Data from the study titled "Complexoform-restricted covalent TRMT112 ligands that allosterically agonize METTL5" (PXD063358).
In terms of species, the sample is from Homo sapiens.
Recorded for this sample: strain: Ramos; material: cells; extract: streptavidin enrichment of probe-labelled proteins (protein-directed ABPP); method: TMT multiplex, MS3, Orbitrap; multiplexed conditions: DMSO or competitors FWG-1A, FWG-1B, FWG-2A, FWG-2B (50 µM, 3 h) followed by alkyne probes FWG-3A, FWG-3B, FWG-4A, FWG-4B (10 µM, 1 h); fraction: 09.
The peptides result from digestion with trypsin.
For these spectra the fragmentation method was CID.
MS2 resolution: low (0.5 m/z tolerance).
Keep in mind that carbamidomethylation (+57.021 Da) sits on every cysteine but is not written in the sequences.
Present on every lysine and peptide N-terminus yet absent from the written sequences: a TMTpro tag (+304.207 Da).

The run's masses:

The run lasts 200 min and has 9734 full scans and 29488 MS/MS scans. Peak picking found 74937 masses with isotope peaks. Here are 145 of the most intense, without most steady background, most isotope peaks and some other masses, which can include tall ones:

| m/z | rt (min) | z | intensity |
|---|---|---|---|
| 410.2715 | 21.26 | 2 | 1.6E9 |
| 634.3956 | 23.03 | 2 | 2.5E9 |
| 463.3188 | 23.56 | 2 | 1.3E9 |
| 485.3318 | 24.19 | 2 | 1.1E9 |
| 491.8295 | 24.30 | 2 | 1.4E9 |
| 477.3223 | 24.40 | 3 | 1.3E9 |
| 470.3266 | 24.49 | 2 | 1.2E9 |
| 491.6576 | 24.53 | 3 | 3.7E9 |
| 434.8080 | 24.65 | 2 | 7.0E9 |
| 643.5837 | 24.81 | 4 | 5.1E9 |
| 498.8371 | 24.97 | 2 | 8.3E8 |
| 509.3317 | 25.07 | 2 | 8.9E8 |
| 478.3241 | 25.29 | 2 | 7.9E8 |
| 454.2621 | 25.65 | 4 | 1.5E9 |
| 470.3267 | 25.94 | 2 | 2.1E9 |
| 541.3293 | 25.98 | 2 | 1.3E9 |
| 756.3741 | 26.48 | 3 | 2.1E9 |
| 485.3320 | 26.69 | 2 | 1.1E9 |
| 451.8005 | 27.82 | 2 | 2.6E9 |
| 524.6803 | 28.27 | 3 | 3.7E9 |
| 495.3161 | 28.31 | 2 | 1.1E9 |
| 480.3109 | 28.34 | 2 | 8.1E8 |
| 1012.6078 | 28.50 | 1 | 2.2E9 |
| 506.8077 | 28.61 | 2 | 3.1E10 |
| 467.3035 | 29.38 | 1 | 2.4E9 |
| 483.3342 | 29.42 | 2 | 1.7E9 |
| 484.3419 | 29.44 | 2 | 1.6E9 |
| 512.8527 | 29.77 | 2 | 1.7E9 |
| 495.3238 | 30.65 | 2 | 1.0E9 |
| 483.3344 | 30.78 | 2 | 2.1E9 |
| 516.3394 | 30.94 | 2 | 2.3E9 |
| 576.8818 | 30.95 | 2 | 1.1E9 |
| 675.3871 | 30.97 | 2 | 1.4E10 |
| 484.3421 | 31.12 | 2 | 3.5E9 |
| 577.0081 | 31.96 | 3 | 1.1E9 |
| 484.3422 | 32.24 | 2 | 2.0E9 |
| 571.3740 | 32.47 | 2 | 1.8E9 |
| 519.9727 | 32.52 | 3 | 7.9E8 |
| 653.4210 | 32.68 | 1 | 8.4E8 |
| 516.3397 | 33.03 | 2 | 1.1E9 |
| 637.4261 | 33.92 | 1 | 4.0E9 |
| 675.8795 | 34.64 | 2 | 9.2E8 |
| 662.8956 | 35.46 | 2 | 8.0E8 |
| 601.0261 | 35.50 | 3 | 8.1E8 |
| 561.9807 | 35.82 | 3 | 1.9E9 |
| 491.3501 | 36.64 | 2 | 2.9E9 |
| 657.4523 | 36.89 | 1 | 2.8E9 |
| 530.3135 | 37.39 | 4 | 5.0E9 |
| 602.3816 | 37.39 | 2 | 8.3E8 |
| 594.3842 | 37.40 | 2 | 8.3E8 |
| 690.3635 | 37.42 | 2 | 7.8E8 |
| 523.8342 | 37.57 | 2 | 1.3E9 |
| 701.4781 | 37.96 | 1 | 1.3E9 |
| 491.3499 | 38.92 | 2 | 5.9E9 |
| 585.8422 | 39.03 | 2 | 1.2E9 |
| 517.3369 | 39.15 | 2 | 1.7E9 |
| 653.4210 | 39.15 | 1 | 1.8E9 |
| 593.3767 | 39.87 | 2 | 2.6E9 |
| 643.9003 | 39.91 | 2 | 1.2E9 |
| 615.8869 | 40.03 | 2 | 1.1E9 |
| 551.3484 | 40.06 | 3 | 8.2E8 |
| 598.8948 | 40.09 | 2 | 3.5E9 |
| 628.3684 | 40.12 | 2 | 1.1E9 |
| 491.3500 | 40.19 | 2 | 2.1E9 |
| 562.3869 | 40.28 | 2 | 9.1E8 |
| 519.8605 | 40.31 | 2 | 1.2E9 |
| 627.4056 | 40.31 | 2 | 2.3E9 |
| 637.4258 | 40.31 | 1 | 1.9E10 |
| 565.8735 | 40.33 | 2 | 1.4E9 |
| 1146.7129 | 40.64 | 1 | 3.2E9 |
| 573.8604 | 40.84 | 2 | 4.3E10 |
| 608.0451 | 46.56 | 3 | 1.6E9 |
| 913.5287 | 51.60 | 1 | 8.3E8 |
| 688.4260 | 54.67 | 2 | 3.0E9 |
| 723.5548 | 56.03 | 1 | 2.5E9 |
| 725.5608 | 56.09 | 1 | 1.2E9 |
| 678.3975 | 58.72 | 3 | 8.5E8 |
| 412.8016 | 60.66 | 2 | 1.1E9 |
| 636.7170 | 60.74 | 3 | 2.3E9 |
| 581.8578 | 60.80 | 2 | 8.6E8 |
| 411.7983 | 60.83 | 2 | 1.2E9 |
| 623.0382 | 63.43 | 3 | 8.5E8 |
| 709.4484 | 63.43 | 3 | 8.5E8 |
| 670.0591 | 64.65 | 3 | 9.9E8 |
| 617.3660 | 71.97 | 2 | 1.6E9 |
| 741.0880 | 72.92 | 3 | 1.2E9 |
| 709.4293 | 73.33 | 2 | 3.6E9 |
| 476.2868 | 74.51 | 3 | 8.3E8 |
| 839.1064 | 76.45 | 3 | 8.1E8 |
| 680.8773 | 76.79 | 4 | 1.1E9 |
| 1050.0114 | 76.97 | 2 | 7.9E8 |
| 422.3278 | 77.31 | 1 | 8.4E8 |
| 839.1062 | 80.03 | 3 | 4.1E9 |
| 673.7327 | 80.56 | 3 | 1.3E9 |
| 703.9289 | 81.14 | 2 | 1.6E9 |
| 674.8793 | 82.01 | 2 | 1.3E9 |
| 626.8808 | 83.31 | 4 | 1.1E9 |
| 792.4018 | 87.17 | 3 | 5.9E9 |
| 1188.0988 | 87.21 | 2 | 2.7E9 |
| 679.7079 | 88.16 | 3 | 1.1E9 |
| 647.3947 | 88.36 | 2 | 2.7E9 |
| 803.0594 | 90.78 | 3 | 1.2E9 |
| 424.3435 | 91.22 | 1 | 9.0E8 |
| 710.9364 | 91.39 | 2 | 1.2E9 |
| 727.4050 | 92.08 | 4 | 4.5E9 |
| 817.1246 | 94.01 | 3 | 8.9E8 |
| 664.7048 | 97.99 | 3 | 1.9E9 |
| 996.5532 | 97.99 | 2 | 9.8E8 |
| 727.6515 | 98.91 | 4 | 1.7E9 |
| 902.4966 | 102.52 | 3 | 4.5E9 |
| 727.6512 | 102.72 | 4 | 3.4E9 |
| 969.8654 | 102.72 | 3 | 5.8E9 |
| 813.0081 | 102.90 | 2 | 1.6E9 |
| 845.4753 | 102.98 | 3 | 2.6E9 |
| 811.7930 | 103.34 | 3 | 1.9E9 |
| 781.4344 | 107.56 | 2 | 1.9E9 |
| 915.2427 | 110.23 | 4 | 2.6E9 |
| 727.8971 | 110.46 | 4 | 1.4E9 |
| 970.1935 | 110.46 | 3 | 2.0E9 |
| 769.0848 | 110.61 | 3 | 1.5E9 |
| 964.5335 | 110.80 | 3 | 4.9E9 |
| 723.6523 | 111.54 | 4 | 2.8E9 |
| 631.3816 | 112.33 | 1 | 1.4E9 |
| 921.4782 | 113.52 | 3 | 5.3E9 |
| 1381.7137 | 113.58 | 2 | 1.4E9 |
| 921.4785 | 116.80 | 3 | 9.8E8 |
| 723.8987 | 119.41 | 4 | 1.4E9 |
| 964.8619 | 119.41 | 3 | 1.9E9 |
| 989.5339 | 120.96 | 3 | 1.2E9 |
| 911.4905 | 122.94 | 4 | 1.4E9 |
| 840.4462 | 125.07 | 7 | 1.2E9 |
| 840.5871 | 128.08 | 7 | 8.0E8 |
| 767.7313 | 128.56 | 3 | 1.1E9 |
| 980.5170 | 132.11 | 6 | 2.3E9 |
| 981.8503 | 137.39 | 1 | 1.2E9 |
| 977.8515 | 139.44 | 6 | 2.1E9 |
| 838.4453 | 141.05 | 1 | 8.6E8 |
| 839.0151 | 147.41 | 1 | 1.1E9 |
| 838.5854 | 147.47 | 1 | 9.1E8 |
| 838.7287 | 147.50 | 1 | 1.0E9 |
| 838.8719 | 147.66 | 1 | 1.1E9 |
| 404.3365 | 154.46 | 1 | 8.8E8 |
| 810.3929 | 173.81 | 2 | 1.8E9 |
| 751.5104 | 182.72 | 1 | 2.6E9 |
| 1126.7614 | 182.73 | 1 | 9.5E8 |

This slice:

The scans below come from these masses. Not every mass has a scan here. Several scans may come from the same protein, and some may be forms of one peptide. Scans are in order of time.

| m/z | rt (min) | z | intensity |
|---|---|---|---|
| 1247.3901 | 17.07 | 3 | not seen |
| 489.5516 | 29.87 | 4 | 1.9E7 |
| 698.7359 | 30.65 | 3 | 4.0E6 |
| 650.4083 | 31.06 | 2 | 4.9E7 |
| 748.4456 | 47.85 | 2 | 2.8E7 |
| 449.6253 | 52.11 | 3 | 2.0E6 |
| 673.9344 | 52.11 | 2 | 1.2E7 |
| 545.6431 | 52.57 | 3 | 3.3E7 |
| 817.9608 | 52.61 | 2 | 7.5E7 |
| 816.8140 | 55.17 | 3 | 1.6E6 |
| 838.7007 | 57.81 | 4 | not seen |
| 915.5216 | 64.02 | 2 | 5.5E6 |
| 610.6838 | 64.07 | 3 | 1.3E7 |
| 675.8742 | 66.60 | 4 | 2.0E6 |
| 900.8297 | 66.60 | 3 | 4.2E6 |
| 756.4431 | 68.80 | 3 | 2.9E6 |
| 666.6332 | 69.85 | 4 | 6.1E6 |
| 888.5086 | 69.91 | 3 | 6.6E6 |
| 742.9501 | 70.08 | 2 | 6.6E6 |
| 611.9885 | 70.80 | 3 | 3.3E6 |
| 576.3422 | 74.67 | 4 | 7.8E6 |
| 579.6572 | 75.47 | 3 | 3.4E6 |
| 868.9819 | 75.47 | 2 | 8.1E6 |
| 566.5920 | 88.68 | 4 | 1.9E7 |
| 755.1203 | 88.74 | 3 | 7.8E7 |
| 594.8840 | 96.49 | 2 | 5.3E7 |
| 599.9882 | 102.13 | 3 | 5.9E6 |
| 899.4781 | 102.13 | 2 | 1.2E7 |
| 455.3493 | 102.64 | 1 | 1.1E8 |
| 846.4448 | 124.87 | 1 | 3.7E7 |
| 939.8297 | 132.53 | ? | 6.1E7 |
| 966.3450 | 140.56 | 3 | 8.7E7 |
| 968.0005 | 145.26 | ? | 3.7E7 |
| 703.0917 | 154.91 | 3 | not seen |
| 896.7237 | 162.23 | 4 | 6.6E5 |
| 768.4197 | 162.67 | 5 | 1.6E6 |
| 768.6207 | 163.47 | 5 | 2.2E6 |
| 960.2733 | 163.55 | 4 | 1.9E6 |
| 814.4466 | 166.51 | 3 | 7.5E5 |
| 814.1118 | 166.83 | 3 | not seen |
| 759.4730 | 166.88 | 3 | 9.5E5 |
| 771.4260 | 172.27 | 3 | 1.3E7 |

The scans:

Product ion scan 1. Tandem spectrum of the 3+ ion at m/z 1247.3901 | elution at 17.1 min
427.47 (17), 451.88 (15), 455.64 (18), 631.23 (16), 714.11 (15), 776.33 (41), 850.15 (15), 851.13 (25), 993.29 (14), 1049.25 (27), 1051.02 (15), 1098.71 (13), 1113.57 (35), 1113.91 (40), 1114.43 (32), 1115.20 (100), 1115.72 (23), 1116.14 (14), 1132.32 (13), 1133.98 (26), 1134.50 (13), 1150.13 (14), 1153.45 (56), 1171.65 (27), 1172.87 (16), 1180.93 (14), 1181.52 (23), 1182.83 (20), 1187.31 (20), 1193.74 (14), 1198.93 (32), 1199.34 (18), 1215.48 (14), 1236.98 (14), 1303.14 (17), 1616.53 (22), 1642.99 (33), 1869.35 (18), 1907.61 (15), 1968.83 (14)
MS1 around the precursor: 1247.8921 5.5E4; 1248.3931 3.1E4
Best match: unidentified

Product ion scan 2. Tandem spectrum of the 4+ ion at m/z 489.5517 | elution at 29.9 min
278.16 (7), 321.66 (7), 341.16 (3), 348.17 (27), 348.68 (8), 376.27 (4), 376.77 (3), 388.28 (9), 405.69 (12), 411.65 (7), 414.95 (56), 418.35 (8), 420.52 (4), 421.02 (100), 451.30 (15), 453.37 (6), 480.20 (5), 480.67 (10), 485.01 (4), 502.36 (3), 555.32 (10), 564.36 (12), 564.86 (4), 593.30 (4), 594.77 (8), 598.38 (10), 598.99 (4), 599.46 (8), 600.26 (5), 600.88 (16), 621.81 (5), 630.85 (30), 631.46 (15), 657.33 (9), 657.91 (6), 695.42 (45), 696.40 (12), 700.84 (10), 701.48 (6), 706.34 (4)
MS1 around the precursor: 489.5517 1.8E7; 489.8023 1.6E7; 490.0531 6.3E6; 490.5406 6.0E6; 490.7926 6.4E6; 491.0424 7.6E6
Best match: LHSGEKPFK
Confidence in the match: 0.70
Lower-ranked matches: IHSGEKPFK (0.25)
The I/L forms fit the peaks equally well.
Source protein: Zinc finger protein 224 (ZNF224, Q9NZL3) (or a close relative)
Peak annotations under the best match:
b6^3+	421.02
b5^2+	414.95
y3	695.42
b6^2+	630.85
y3^2+	348.17
y1	451.30
y4^2+	564.36
y3 iso1	696.40
b5-H2O^2+	405.69
y7^2+	700.84
b2	555.32
y2	598.38
y6^2+	657.33
b1	418.35
b3^2+	321.66
b2^2+	278.16

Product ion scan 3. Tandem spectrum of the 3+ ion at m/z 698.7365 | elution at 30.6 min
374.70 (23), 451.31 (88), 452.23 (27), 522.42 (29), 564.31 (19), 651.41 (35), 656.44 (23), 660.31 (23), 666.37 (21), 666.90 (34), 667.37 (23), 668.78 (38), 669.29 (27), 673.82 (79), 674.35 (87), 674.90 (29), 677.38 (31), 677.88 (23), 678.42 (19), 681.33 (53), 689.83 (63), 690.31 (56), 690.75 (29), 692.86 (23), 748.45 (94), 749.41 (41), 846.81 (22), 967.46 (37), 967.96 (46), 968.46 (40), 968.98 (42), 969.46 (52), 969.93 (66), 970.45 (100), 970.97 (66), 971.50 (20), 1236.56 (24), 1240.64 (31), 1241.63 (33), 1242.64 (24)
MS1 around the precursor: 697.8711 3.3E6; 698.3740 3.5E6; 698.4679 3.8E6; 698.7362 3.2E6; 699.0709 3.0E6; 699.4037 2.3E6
Best match: RQPVVCTGGSPSIK
Confidence in the match: 0.90
Source protein: Mismatch repair endonuclease PMS2 (PMS2, P54278)
Peak annotations:
y4	748.45
y1	451.31
b10^2+	674.35
y4 iso1	749.41
y3	651.41
b3-NH3	669.29
y1 iso1	452.23
p-H2O^3+	692.86
y4^2+	374.70
y2	564.31

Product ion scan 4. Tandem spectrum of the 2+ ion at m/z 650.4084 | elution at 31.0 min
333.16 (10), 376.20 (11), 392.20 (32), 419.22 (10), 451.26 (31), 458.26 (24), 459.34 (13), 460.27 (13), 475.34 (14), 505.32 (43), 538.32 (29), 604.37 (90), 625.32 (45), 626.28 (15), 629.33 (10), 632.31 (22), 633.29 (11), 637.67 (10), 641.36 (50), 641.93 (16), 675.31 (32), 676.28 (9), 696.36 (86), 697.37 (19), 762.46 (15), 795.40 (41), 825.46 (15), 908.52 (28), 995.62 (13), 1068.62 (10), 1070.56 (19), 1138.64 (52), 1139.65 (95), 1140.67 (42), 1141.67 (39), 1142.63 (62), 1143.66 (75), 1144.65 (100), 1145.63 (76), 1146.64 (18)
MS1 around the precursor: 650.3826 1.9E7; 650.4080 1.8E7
Best match: AVLSSSK
Confidence in the match: 0.60
Lower-ranked matches: GISISSK (0.30)
The evidence is split between these peptides.
Source protein: Translation factor GUF1, mitochondrial (GUF1, Q8N442), if the peptide is right
Peak annotations under the best match:
p-H2O^2+	641.36
y3	625.32
b4	675.31
y1	451.26
y2	538.32
y5	825.46
b5	762.46
y3 iso1	626.28
b2	475.34
b1	376.20
b4 iso1	676.28

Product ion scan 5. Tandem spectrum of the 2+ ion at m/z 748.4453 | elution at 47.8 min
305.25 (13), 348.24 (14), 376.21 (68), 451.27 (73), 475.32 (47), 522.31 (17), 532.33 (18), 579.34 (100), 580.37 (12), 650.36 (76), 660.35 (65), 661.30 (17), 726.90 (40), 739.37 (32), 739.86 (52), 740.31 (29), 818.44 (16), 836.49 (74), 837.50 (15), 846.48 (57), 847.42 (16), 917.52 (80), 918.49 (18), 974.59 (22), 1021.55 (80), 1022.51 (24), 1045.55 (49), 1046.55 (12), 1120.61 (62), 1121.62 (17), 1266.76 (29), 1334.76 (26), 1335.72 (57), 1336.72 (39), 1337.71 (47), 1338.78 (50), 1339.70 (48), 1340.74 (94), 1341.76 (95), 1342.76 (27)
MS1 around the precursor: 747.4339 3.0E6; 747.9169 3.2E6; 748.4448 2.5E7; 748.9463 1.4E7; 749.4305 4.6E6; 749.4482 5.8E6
Best match: AVGQWAGAK
Confidence in the match: 0.99
Source protein: GH3 domain-containing protein (GHDC, Q8N2G8)
Peak annotations:
y3	579.34
b6	917.52
y7	1021.55
y4	650.36
y5	836.49
y1	451.27
b1	376.21
b4	660.35
y8	1120.61
b5	846.48
b8	1045.55
b2	475.32
p-H2O^2+	739.37
y7 iso1	1022.51
b7	974.59
b3	532.33
b6 iso1	918.49
y8 iso1	1121.62
b4 iso1	661.30
y2	522.31
a5 or y5-H2O	818.44
b5 iso1	847.42
y5 iso1	837.50
a1	348.24
b8 iso1	1046.55
y3 iso1	580.37

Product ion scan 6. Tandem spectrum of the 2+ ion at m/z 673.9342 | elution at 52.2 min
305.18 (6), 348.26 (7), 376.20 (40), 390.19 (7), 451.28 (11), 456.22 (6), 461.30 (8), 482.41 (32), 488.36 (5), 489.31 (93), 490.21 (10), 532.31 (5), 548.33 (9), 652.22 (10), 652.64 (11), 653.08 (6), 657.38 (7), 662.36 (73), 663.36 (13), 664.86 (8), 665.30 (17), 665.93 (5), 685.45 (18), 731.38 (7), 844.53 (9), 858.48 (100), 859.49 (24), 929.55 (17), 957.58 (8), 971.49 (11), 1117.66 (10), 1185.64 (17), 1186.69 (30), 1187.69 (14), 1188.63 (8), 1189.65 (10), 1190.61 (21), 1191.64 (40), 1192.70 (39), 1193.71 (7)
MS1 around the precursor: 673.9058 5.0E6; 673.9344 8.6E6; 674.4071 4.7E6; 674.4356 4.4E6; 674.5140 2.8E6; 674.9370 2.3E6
Best match: AIPVPNK
Confidence in the match: 0.95
Source protein: G2 and S phase-expressed protein 1 (GTSE1, Q9NYZ3)
Peak annotations:
y5	858.48
b2	489.31
y3	662.36
b1	376.20
y5 iso1	859.49
b4	685.45
y3 iso1	663.36
y6	971.49
y1	451.28
b2 iso1	490.21
y2-NH3	548.33
p-H2O^2+	664.86
a2	461.30
a4	657.38
a1	348.26

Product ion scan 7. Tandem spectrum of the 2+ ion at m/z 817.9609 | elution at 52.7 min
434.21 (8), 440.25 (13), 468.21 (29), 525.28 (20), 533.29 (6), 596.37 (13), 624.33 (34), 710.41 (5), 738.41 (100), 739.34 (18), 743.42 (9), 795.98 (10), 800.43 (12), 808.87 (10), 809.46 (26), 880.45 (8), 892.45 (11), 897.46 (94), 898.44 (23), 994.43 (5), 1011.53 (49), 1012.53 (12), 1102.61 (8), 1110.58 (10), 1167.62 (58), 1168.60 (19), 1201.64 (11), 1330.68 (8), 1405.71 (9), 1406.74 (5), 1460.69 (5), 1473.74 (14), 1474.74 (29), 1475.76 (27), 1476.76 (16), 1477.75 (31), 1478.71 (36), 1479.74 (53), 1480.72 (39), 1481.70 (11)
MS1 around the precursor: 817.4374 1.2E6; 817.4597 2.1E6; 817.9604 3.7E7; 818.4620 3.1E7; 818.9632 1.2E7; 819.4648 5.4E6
Best match: YGVNPGPIVGTTR
Confidence in the match: 0.99
Source protein: Lamina-associated polypeptide 2, isoform alpha (TMPO, P42166)
Peak annotations:
b4	738.41
y9	897.46
y12	1167.62
y10	1011.53
b3	624.33
b1	468.21
y9 iso1	898.44
b2	525.28
y12 iso1	1168.60
b4 iso1	739.34
a3	596.37
a1	440.25
y10 iso1	1012.53
y8	800.43
b6	892.45
b9	1201.64
y11	1110.58
p-H2O^2+	808.87
y7	743.42
b8	1102.61
y4	434.21
y9-NH3	880.45
y5	533.29
y10-NH3	994.43
b12	1460.69
a4	710.41

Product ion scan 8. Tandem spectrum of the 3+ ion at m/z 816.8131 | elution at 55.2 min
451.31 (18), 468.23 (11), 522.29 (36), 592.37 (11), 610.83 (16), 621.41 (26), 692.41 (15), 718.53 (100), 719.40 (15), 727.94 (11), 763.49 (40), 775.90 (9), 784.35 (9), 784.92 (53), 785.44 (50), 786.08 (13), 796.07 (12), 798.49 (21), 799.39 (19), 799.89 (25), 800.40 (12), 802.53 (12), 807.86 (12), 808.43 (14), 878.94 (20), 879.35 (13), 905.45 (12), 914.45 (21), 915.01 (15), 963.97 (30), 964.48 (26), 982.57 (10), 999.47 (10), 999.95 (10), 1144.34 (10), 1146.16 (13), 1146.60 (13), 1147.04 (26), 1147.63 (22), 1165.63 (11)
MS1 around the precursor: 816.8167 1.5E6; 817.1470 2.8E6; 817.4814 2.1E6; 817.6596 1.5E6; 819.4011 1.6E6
Best match: KAEIGIAM(+31.99)GSGTAVAK
Confidence in the match: 0.90
Source protein: Sarcoplasmic/endoplasmic reticulum calcium ATPase 2 (ATP2A2, P16615) (or a close relative)
Peak annotations:
y2	522.29
b14^2+	963.97
y3	621.41
b10^2+	799.89
b13^2+	914.45
b12^2+	878.94
y1	451.31
b6^2+	610.83
y4	692.41
b2	808.43
b13-H2O^2+	905.45
b8^2+	727.94
b15^2+	999.47

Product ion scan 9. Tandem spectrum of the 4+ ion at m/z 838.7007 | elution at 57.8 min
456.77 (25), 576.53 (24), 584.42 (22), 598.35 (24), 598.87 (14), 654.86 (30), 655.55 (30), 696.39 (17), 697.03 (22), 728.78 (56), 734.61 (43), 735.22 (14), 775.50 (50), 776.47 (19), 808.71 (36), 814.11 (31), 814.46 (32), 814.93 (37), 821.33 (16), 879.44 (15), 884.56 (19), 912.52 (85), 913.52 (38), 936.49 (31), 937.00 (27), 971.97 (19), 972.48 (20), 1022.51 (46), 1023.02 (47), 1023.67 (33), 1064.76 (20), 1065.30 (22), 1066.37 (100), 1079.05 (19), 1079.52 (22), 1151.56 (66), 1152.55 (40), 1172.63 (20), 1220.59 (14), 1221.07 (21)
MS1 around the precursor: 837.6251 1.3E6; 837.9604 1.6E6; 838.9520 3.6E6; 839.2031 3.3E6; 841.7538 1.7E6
Best match: EVLEHPWITANSSKPSNCQNK
Confidence in the match: 0.90
Source protein: Aurora kinase A (AURKA, O14965)
Peak annotations:
b5	912.52
y7	1151.56
b4	775.50
y13^2+	1023.02
b14^3+	734.61
y7 iso1	1152.55
b5 iso1	913.52
y16^3+	814.46
y11^2+	936.49
b8^2+	654.86
b5^2+	456.77
y7^2+	576.53
b7^2+	598.35
y14^2+	1079.52
y16^2+	1221.07
y12^2+	972.48
b4 iso1	776.47
y10^2+	879.44

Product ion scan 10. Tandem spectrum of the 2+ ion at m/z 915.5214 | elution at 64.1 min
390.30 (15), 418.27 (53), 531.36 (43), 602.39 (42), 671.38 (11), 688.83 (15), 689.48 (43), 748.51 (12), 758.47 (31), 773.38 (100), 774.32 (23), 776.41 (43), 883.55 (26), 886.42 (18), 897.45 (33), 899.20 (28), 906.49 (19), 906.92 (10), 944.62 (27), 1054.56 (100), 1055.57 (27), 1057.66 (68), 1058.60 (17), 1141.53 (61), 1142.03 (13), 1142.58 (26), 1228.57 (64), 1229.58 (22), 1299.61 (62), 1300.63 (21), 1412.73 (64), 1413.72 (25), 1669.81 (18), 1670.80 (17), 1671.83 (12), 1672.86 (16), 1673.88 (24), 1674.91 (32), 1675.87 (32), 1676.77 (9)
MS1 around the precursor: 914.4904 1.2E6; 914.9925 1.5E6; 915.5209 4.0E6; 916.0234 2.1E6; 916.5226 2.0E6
Best match: LLASSPALPSSGAQAR
Confidence in the match: 0.90
Source protein: G2 and S phase-expressed protein 1 (GTSE1, Q9NYZ3)
Peak annotations:
y11	1054.56
y8	773.38
b8	1057.66
y13	1228.57
y15	1412.73
y14	1299.61
y12	1141.53
b1	418.27
b2	531.36
b4	689.48
b5	776.41
b3	602.39
b5-H2O	758.47
b7	944.62
y11 iso1	1055.57
y15 iso1	1413.72
y8 iso1	774.32
y13 iso1	1229.58
y14 iso1	1300.63
p-H2O^2+	906.49
y9	886.42
b8 iso1	1058.60
a1	390.30
a5	748.51
b4-H2O	671.38

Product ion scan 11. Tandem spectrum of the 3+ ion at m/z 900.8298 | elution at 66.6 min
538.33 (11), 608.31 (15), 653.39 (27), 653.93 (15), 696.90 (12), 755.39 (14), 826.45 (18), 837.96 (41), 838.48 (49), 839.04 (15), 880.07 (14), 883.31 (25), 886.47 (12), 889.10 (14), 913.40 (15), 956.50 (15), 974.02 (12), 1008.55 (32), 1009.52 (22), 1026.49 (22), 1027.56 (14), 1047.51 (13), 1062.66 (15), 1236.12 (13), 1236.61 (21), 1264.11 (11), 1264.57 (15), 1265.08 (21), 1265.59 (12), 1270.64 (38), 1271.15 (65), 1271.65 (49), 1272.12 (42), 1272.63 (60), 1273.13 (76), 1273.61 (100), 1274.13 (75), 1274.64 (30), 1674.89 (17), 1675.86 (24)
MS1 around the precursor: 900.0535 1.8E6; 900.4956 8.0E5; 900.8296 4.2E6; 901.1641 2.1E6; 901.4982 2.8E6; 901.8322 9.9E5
Best match: SSEFASIPANSSRPLSNISK
Confidence in the match: 0.90
Source protein: G2 and S phase-expressed protein 1 (GTSE1, Q9NYZ3)
Peak annotations:
y13^2+	838.48
b7-H2O	1008.55
y9^2+	653.39
b7	1026.49
b7-H2O iso1	1009.52
b5	826.45
y13	1674.89
y7	1062.66
b6	913.40
b3	608.31
b4	755.39
b7 iso1	1027.56
y17^2+	1047.51
y10^2+	696.90
y16^2+	974.02
y2	538.33

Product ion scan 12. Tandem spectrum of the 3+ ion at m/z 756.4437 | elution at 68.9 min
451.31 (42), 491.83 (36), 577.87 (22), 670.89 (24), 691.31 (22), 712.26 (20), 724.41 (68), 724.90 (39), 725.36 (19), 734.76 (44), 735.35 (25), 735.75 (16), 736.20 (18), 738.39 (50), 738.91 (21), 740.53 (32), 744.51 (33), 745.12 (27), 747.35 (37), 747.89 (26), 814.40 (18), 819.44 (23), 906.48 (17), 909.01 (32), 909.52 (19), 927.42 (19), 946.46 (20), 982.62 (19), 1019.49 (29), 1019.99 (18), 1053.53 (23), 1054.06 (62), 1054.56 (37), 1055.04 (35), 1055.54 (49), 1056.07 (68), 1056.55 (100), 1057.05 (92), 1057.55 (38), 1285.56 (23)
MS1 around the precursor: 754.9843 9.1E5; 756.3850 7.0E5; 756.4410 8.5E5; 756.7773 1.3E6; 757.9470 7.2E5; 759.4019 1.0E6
Best match: AGFYALGEGDKVK
Confidence in the match: 0.99
Source protein: E3 ubiquitin-protein ligase XIAP (XIAP, P98170)
Peak annotations:
y1	451.31
y3^2+	491.83
b12^2+	909.01
y7^2+	670.89
b10	1285.56
y5^2+	577.87
y12^2+	946.46
y3	982.62
b6	927.42
b5	814.40

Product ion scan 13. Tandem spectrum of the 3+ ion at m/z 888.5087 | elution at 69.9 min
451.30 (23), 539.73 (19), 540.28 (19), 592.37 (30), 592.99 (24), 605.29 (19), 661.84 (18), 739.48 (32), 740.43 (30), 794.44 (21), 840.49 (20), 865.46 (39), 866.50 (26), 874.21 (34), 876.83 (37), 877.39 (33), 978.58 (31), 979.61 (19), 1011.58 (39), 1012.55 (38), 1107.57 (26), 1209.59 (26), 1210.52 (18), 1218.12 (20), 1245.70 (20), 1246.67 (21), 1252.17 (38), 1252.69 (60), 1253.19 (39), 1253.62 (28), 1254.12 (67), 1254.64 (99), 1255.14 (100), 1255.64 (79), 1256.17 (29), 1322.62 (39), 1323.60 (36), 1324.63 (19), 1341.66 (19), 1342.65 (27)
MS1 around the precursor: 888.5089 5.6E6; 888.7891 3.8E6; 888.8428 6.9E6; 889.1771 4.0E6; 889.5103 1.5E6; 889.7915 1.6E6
Best match: QFTLALGTTQDENGKK
Confidence in the match: 0.90
Source protein: Sphingomyelin phosphodiesterase 4 (SMPD4, Q9NXE4)
Peak annotations:
b5	865.46
b6	978.58
y5^2+	592.37
b5 iso1	866.50
y1	451.30
b4	794.44
b6 iso1	979.61
y13^3+	661.84

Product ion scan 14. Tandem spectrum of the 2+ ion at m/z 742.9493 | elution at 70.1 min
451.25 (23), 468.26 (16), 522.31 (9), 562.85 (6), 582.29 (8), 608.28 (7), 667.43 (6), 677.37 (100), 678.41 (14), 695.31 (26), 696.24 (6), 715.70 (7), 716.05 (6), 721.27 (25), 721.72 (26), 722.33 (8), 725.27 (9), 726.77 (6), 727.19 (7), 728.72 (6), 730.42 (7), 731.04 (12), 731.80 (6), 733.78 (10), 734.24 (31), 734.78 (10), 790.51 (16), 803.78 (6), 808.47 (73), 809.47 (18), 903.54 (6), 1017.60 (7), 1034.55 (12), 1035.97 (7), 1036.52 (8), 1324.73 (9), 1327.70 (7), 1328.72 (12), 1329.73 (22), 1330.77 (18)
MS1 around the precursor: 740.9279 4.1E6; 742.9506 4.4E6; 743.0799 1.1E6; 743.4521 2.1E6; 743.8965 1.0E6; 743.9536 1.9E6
Best match: YNLLPEK
Confidence in the match: 0.90
Lower-ranked matches: YNILPEK (0.10)
The I/L forms fit the peaks equally well.
Source protein: 2-hydroxyacylsphingosine 1-beta-galactosyltransferase (UGT8, Q16880) (or a close relative)
Peak annotations under the best match:
y3	677.37
b4	808.47
p-H2O^2+	734.24
b3	695.31
y1	451.25
b4 iso1	809.47
y4	790.51
b1	468.26
b6	1034.55
b2	582.29
a3	667.43
y5	903.54
b3 iso1	696.24

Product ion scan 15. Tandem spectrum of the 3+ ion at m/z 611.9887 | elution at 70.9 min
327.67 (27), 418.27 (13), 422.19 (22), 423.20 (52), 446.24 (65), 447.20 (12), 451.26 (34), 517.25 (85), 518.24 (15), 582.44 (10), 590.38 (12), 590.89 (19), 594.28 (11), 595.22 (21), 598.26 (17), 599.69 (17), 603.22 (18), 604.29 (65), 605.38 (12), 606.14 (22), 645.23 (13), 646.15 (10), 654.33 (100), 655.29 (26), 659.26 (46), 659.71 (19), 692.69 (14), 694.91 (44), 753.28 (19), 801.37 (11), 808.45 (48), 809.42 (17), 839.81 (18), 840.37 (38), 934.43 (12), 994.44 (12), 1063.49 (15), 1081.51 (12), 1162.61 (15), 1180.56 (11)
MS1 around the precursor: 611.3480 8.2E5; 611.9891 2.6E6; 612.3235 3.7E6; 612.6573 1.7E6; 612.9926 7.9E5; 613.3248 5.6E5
Best match: IADFGWSVHAPSSR
Confidence in the match: 0.99
Source protein: Aurora kinase A (AURKA, O14965)
Peak annotations:
y6	654.33
y5	517.25
y4	446.24
b3	604.29
b5	808.45
b9^2+	659.26
b10^2+	694.91
y8	840.37
y6^2+	327.67
y6 iso1	655.29
p-H2O^3+	606.14
b8^2+	590.89
y7	753.28
b5 iso1	809.42
b7-H2O	1063.49
y5 iso1	518.24
b8-H2O	1162.61
b1	418.27
b3 iso1	605.38
y4 iso1	447.20
b6	994.44
b7	1081.51
b8	1180.56

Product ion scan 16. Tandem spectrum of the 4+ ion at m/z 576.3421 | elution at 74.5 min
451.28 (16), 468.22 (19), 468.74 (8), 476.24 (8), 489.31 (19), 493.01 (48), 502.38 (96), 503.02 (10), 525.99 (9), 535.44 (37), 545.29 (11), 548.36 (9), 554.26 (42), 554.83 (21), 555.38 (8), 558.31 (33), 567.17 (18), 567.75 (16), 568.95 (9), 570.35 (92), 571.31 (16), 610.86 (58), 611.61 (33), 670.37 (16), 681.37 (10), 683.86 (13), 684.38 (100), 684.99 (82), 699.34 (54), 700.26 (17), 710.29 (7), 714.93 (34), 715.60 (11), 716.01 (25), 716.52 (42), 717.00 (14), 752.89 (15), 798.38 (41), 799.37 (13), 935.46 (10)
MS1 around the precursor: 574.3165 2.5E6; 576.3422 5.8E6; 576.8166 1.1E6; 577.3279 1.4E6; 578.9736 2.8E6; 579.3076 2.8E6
Best match: KIQELFHVEPGLQR
Confidence in the match: 0.99
Source protein: E3 ubiquitin-protein ligase UHRF1 (UHRF1, Q96T88)
Peak annotations:
b6^2+	684.38
b7^3+	502.38
y5	570.35
b5^2+ or b10^3+	610.86
y6	699.34
b4^2+	554.26
y7	798.38
b8^3+	535.44
y8^2+	468.22
y6 iso1	700.26
y5 iso1	571.31
b7^2+	752.89
y7 iso1	799.37
y8	935.46
y6-H2O	681.37
b13^3+	710.29

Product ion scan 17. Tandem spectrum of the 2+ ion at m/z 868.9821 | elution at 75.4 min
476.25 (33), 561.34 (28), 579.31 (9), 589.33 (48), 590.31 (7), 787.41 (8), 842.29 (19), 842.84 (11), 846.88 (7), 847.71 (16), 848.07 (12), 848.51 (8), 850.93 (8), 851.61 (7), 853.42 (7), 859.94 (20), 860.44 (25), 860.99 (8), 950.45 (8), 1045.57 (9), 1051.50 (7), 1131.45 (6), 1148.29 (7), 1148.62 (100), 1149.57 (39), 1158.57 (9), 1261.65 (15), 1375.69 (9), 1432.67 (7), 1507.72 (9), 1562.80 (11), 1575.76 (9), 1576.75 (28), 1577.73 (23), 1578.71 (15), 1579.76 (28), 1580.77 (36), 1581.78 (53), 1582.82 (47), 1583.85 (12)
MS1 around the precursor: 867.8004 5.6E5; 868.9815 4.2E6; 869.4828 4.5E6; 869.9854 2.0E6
Best match: GNLPTSGNISGFIR
Confidence in the match: 0.99
Source protein: Dual E2 ubiquitin-conjugating enzyme/E3 ubiquitin-protein ligase BIRC6 (BIRC6, Q9NR09)
Peak annotations:
y11	1148.62
b3	589.33
y11 iso1	1149.57
b2	476.25
a3	561.34
p-H2O^2+	859.94
y12	1261.65
b13	1562.80
b8	1045.57
y5	579.31
b9	1158.57
y13	1375.69
b5	787.41
y9	950.45
b12-NH3	1432.67
y10	1051.50
b3 iso1	590.31
y11-NH3	1131.45

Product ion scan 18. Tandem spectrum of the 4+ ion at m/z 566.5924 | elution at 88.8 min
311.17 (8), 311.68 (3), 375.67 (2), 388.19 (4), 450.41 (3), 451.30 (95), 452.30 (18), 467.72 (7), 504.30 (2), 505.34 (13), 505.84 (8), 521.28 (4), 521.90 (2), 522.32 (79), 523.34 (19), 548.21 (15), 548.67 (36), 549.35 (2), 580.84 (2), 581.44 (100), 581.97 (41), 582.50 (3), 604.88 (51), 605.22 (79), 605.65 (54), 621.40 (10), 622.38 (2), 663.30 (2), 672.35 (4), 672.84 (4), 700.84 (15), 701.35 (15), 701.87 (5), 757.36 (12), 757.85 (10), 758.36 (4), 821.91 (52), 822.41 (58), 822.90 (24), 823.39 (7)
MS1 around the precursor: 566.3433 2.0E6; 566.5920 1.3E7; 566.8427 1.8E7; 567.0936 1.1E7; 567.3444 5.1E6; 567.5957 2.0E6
Best match: TVVSHSLTTLGLEVAK
Confidence in the match: 0.99
Source protein: Lamina-associated polypeptide 2, isoform alpha (TMPO, P42166)
Peak annotations:
y1	451.30
y2	522.32
b13^2+	822.41
y2 iso1	523.34
y1 iso1	452.30
b11^2+	701.35
b2	505.34
b12^2+	757.36
y3	621.40
y3^2+	311.17
b10^2+	672.35
y3 iso1	622.38
y4^2+	375.67
y2-H2O	504.30

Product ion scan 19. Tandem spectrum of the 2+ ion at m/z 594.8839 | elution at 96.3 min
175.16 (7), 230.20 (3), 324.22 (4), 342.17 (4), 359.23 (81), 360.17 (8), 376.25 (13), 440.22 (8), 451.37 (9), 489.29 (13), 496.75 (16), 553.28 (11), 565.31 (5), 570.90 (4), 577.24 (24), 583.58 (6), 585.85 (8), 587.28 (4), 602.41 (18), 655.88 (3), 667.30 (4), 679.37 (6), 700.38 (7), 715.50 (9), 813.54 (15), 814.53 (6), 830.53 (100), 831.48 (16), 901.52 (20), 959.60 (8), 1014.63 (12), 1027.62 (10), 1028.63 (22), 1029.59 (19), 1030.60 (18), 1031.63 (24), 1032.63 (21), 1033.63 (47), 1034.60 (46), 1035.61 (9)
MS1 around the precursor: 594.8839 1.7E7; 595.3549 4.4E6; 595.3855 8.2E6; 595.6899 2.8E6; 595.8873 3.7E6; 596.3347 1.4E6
Best match: ALLLDALR
Confidence in the match: 0.99
Source protein: GH3 domain-containing protein (GHDC, Q8N2G8)
Peak annotations:
b5	830.53
y3	359.23
b6	901.52
b3	602.41
b5 iso1	831.48
y7	813.54
b2	489.29
b1	376.25
b7	1014.63
b4	715.50
p-H2O^2+	585.85
y3 iso1	360.17
y1	175.16
y6	700.38
y7 iso1	814.53
y3-NH3	342.17
y5	587.28

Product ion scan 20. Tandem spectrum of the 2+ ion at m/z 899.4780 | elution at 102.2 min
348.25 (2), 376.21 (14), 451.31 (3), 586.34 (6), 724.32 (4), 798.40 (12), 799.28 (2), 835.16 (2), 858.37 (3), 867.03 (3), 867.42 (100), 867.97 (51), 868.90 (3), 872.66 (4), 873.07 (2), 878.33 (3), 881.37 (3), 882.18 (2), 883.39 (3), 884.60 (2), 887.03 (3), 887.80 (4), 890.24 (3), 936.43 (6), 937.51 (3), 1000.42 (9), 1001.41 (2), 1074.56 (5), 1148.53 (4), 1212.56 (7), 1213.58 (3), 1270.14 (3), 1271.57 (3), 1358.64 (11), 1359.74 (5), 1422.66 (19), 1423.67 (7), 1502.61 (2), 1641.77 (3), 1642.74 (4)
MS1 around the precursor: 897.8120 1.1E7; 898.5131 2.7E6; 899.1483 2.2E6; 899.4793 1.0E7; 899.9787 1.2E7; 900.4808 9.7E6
Best match: APLPDLYPFGTM(+15.99)R
Confidence in the match: 0.90
Source protein: Probable ATP-dependent RNA helicase DDX17 (DDX17, Q92841)
Peak annotations:
y12	1422.66
b1	376.21
b5	798.40
b10-NH3	1358.64
y8	1000.42
y12 iso1	1423.67
y10	1212.56
b3	586.34
b7	1074.56
b10-NH3 iso1	1359.74
y6	724.32
y10 iso1	1213.58
b5 iso1	799.28
a1	348.25
y8 iso1	1001.41

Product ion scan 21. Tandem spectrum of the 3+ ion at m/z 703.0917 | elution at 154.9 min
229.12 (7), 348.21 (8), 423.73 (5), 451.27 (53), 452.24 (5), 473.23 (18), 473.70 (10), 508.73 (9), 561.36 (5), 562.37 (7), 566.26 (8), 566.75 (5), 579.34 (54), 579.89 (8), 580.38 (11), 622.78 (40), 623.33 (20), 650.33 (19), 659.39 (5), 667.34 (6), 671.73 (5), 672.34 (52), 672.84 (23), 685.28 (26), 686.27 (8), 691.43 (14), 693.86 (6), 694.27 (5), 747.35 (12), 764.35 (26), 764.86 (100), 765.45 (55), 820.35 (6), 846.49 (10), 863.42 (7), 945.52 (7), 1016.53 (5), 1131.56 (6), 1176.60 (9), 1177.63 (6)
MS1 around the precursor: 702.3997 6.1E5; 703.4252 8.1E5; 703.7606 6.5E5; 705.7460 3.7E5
Best match: SLEVLVADLVNAQK
Confidence in the match: 0.99
Source protein: E3 ubiquitin-protein ligase XIAP (XIAP, P98170)
Peak annotations:
b12^2+	764.86
y2	579.34
y1	451.27
b10^2+	672.34
b9^2+	622.78
y4	764.35
y3	650.33
b6^2+	473.23
y4-NH3	747.35
b5	846.49
b7^2+	508.73
b8^2+	566.26
y5	863.42
b6	945.52
y2-NH3	562.37
b8	1131.56
y1 iso1	452.24
y2-H2O	561.36
b7	1016.53

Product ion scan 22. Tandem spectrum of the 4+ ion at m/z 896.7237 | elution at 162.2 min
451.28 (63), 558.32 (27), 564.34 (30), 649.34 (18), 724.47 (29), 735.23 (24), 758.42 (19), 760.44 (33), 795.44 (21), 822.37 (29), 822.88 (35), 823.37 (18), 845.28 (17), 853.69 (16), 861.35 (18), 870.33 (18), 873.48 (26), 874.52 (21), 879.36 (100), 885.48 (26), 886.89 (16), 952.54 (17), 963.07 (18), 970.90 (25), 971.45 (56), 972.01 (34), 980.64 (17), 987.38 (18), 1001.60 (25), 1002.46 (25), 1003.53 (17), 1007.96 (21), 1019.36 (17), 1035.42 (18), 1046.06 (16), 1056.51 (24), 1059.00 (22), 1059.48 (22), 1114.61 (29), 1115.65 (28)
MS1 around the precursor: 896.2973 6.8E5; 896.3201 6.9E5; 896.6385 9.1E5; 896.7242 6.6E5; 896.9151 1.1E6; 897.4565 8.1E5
Best match: DVQLLQLCLQQFPDIPESVTCACLK
Confidence in the match: 0.99
Source protein: Nucleolar protein 11 (NOL11, Q9H8H0)
Peak annotations:
y1	451.28
y14^2+	971.45
b4	760.44
y2	564.34
b7	1114.61
y3	724.47
b5	873.48
b6	1001.60
y6	1056.51
b15^2+	1059.00
y4	795.44

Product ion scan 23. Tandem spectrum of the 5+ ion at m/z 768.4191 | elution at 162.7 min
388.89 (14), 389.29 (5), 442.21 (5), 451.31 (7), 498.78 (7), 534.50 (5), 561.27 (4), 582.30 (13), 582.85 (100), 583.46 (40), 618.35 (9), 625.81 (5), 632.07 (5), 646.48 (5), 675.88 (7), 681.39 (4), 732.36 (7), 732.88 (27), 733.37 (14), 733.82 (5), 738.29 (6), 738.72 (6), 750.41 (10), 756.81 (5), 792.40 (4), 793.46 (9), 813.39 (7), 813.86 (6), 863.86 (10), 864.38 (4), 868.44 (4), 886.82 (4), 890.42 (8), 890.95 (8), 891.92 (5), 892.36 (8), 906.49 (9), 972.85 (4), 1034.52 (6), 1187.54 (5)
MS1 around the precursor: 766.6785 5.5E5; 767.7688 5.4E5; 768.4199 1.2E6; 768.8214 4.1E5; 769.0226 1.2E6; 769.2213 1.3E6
Best match: IVEFLQSFDEITAM(+15.99)TGDGVNDAPALKK
Confidence in the match: 0.99
Source protein: Sarcoplasmic/endoplasmic reticulum calcium ATPase 2 (ATP2A2, P16615)
Peak annotations:
y5^2+	582.85
y8^2+	733.37
b12^2+	863.86
b4	793.46
a3 or y6^2+	618.35
b5	906.49
b13-H2O^2+	890.42
y1	451.31
y7^2+	675.88
y3^2+	498.78
b6	1034.52
y4^2+	534.50
b19^2+	1187.54
b3	646.48
y11^2+	868.44

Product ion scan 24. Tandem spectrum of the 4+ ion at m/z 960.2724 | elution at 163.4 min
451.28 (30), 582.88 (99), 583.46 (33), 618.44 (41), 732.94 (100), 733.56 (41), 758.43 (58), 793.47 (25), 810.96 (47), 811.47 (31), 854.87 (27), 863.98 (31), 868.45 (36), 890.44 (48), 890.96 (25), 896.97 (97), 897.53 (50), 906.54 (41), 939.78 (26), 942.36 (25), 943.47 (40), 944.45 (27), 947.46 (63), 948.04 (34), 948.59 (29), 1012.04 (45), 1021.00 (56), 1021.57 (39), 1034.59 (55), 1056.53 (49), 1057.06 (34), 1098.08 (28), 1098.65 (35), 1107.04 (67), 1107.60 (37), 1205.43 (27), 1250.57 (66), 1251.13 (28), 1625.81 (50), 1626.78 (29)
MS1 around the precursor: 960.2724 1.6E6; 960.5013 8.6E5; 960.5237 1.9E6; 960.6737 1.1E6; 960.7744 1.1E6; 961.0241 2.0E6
Same neutral mass as scan 23, in a different charge state. Shared peaks include that scan's b4, b5, b6, y1, y5^2+ and y11^2+.
Best match: IVEFLQSFDEITAM(+15.99)TGDGVNDAPALKK
Confidence in the match: 0.99
Source protein: Sarcoplasmic/endoplasmic reticulum calcium ATPase 2 (ATP2A2, P16615)
Peak annotations:
y5^2+	582.88
y12^2+	896.97
y16^2+	1107.04
y13^2+	947.46
y14^2+	1021.00
b6	1034.59
b11	1625.81
y15^2+	1056.53
b13-H2O^2+	890.44
y10^2+	810.96
b5	906.54
a3	618.44
y11^2+	868.45
y1	451.28
b11 iso1	1626.78
y16-H2O^2+	1098.08
b4	793.47

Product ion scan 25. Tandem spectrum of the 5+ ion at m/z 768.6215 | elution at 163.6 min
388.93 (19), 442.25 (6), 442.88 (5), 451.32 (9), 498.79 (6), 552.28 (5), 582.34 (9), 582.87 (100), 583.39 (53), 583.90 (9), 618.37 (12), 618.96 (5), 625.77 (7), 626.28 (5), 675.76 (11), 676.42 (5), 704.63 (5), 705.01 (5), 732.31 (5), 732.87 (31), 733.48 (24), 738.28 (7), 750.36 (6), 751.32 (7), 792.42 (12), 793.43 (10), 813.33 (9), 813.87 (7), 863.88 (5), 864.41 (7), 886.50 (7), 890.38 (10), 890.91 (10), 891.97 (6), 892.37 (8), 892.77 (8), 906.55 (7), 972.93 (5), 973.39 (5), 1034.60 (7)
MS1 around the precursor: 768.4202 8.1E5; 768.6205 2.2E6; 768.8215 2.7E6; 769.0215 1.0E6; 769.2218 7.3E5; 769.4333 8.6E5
Best match: IVEFLQSFDEITAM(+15.99)TGDGVNDAPALKK as its M+1 isotope
Confidence in the match: 0.90
Source protein: Sarcoplasmic/endoplasmic reticulum calcium ATPase 2 (ATP2A2, P16615)
Peak annotations:
y5^2+	582.87
a3 or y6^2+	618.37
b13-H2O^2+	890.38
y1	451.32
y18-H2O^3+ or b11^2+	813.33
b5	906.55
b6	1034.60

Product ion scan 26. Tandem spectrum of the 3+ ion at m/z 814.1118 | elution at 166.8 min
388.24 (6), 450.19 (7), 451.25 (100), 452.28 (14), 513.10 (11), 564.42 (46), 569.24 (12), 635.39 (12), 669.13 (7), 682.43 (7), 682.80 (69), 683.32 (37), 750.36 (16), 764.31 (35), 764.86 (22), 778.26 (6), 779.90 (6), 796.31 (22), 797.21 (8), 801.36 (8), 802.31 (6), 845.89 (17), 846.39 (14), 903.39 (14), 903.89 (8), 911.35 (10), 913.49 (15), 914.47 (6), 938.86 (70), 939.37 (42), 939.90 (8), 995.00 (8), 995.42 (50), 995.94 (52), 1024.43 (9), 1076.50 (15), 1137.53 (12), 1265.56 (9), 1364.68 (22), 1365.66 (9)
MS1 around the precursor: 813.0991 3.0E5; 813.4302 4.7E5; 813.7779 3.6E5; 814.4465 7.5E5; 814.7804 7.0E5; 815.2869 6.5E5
Best match: TNFDELLQVYYDAIK
Confidence in the match: 0.99
Source protein: Fanconi anemia group J protein (BRIP1, Q9BX63)
Peak annotations:
y1	451.25
b13^2+	938.86
b9^2+	682.80
b14^2+	995.94
y2	564.42
b10^2+	764.86
b9	1364.68
b11^2+	845.89
y4	750.36
y6	1076.50
y5	913.49
b12^2+	903.39
y1 iso1	452.28
b7^2+	569.24
b7	1137.53
y3	635.39
b5	911.35
b6	1024.43
b9 iso1	1365.66
b8	1265.56
y5 iso1	914.47

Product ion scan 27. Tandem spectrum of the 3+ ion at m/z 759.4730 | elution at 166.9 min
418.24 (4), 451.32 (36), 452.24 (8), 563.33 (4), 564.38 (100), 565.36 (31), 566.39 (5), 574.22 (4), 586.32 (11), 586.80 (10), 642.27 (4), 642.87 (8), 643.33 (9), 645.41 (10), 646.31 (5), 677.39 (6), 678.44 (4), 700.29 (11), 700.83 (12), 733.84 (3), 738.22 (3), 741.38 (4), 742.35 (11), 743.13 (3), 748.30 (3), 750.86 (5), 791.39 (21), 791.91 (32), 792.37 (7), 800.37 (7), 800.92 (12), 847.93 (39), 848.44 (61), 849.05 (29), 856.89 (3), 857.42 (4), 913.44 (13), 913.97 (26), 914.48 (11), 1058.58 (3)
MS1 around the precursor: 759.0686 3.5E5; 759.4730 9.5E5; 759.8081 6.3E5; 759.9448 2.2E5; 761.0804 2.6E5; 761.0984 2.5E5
Best match: IGVAIGDQILDLSIIK
Confidence in the match: 0.90
Source protein: Fumarylacetoacetase (FAH, P16930)
Peak annotations:
y2	564.38
b14-H2O^2+	847.93
y1	451.32
y2 iso1	565.36
b15^2+	913.97
b13-H2O^2+	791.39
b11^2+	700.83
b13^2+	800.92
b9^2+	586.32
b4	645.41
b10^2+	643.33
y1 iso1	452.24
y3	677.39
b4 iso1	646.31
b3	574.22
b1	418.24
b8	1058.58

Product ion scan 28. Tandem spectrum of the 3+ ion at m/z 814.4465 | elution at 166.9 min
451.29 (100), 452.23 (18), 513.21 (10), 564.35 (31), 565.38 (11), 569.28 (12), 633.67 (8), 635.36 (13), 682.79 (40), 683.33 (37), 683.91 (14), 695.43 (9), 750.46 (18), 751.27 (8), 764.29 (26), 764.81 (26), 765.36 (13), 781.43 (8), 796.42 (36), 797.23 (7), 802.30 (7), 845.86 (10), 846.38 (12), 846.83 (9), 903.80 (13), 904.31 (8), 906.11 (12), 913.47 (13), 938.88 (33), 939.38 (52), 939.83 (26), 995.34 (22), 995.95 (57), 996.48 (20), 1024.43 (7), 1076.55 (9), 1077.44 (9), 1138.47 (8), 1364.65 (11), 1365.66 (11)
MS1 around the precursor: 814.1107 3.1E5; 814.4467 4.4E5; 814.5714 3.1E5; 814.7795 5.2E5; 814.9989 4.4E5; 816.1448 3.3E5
Best match: TNFDELLQVYYDAIK as its M+1 isotope
Confidence in the match: 0.98
Source protein: Fanconi anemia group J protein (BRIP1, Q9BX63)
Peak annotations:
y1	451.29
b14^2+	995.95
b13^2+	939.38
b9^2+	682.79
y2	564.35
b10^2+	764.81
y1 iso1	452.23
y4	750.46
y3	635.36
b12^2+	903.80
y5	913.47
b11^2+	846.38
b7^2+	569.28
y2 iso1	565.38
b9	1364.65
b9 iso1	1365.66
y6	1076.55
b8^2+	633.67
y4 iso1	751.27
b6	1024.43

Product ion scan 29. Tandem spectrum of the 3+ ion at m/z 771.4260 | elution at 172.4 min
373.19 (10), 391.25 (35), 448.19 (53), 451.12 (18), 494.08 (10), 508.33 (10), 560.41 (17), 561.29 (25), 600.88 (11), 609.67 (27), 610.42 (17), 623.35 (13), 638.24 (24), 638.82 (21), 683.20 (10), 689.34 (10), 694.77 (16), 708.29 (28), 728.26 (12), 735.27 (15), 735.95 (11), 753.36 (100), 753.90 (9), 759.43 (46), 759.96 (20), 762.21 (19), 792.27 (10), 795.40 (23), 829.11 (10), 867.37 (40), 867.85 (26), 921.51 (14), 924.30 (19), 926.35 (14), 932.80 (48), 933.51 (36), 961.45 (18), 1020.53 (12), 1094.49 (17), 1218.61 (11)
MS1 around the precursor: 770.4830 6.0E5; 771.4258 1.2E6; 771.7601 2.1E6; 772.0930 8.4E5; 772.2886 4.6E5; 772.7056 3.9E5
Best match: VTTLSDVVVGLESFIGSER
Confidence in the match: 0.99
Source protein: Elongator complex protein 4 (ELP4, Q96EB1)
Peak annotations:
y4	448.19
b15^2+	932.80
b12^2+	759.43
b14-H2O^2+	867.37
y3	391.25
y6	708.29
y5	561.29
y7	795.40
y8 or b15-H2O^2+	924.30
b16^2+	961.45
y10	1094.49
b11^2+	694.77
b6	921.51
b7	1020.53
b9-H2O^2+	600.88
b9	1218.61
y3-H2O	373.19
y14^2+	753.90

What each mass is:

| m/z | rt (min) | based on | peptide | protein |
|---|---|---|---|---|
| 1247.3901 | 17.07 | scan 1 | unassigned | - |
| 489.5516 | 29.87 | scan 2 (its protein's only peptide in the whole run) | LHSGEKPFK (I or L uncertain) | ZNF224 (or a close relative) (rests on one peptide) |
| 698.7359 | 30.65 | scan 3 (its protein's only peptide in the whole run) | RQPVVCTGGSPSIK | PMS2 (rests on one peptide) |
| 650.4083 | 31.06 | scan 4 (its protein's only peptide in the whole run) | AVLSSSK (uncertain) | GUF1, if the peptide is right (rests on one peptide) |
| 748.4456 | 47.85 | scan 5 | AVGQWAGAK | GHDC |
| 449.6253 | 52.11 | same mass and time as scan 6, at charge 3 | AIPVPNK | GTSE1 |
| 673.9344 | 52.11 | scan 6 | AIPVPNK | GTSE1 |
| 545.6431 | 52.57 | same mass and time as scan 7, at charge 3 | YGVNPGPIVGTTR | TMPO |
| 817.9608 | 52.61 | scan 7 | YGVNPGPIVGTTR | TMPO |
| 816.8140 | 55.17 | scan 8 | KAEIGIAM(+31.99)GSGTAVAK | ATP2A2 (or a close relative) |
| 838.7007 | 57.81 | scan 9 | EVLEHPWITANSSKPSNCQNK | AURKA |
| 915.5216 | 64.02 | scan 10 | LLASSPALPSSGAQAR | GTSE1 |
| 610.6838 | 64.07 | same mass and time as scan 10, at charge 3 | LLASSPALPSSGAQAR | GTSE1 |
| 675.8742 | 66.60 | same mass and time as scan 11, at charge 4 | SSEFASIPANSSRPLSNISK | GTSE1 |
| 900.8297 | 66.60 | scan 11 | SSEFASIPANSSRPLSNISK | GTSE1 |
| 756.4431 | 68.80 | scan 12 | AGFYALGEGDKVK | XIAP |
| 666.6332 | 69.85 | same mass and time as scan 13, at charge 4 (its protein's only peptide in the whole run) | QFTLALGTTQDENGKK | SMPD4 (rests on one peptide) |
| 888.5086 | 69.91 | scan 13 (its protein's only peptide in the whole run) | QFTLALGTTQDENGKK | SMPD4 (rests on one peptide) |
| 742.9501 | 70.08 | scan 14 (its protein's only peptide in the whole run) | YNLLPEK | UGT8 (or a close relative) (rests on one peptide) |
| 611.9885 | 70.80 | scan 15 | IADFGWSVHAPSSR | AURKA |
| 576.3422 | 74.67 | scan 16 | KIQELFHVEPGLQR | UHRF1 |
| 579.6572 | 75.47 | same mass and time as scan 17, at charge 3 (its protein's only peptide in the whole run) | GNLPTSGNISGFIR | BIRC6 (rests on one peptide) |
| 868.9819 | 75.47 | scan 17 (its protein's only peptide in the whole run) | GNLPTSGNISGFIR | BIRC6 (rests on one peptide) |
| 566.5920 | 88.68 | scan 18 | TVVSHSLTTLGLEVAK | TMPO |
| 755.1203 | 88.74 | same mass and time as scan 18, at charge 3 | TVVSHSLTTLGLEVAK | TMPO |
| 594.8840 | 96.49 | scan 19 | ALLLDALR | GHDC |
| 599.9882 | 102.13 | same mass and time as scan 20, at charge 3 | APLPDLYPFGTM(+15.99)R | DDX17 |
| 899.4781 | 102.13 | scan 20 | APLPDLYPFGTM(+15.99)R | DDX17 |
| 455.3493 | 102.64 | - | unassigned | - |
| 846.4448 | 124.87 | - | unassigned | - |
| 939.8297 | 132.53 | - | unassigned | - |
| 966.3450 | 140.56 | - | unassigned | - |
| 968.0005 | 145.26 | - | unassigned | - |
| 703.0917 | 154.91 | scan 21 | SLEVLVADLVNAQK | XIAP |
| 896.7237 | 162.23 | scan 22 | DVQLLQLCLQQFPDIPESVTCACLK | NOL11 |
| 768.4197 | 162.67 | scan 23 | IVEFLQSFDEITAM(+15.99)TGDGVNDAPALKK | ATP2A2 |
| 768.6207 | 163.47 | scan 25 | IVEFLQSFDEITAM(+15.99)TGDGVNDAPALKK as its M+1 isotope | ATP2A2 |
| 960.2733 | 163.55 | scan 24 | IVEFLQSFDEITAM(+15.99)TGDGVNDAPALKK | ATP2A2 |
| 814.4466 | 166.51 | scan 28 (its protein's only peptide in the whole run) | TNFDELLQVYYDAIK as its M+1 isotope | BRIP1 (rests on one peptide) |
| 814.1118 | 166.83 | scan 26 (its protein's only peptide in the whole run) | TNFDELLQVYYDAIK | BRIP1 (rests on one peptide) |
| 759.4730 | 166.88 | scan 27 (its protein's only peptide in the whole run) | IGVAIGDQILDLSIIK | FAH (rests on one peptide) |
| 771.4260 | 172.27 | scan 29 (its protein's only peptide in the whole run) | VTTLSDVVVGLESFIGSER | ELP4 (rests on one peptide) |

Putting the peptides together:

- Scans 5 and 19: 2 peptides of GH3 domain-containing protein (GHDC, Q8N2G8). These scans cover residues 184-191 and 409-417 of its 530 residues.
- Scans 6, 10 and 11: 3 peptides of G2 and S phase-expressed protein 1 (GTSE1, Q9NYZ3). These scans cover residues 183-198, 303-309 and 353-372 of its 739 residues.
- Scans 7 and 18: 2 peptides of Lamina-associated polypeptide 2, isoform alpha (TMPO, P42166). These scans cover residues 127-139 and 463-478 of its 694 residues.
- Scans 8, 23, 24 and 25: 2 peptides of Sarcoplasmic/endoplasmic reticulum calcium ATPase 2 (ATP2A2, P16615). These scans cover residues 686-727 of its 1042 residues. 1 of the peptides could also come from a close relative.
- Scans 9 and 15: 2 peptides of Aurora kinase A (AURKA, O14965). These scans cover residues 272-285 and 376-396 of its 403 residues.
- Scans 12 and 21: 2 peptides of E3 ubiquitin-protein ligase XIAP (XIAP, P98170). These scans cover residues 287-299 and 406-419 of its 497 residues.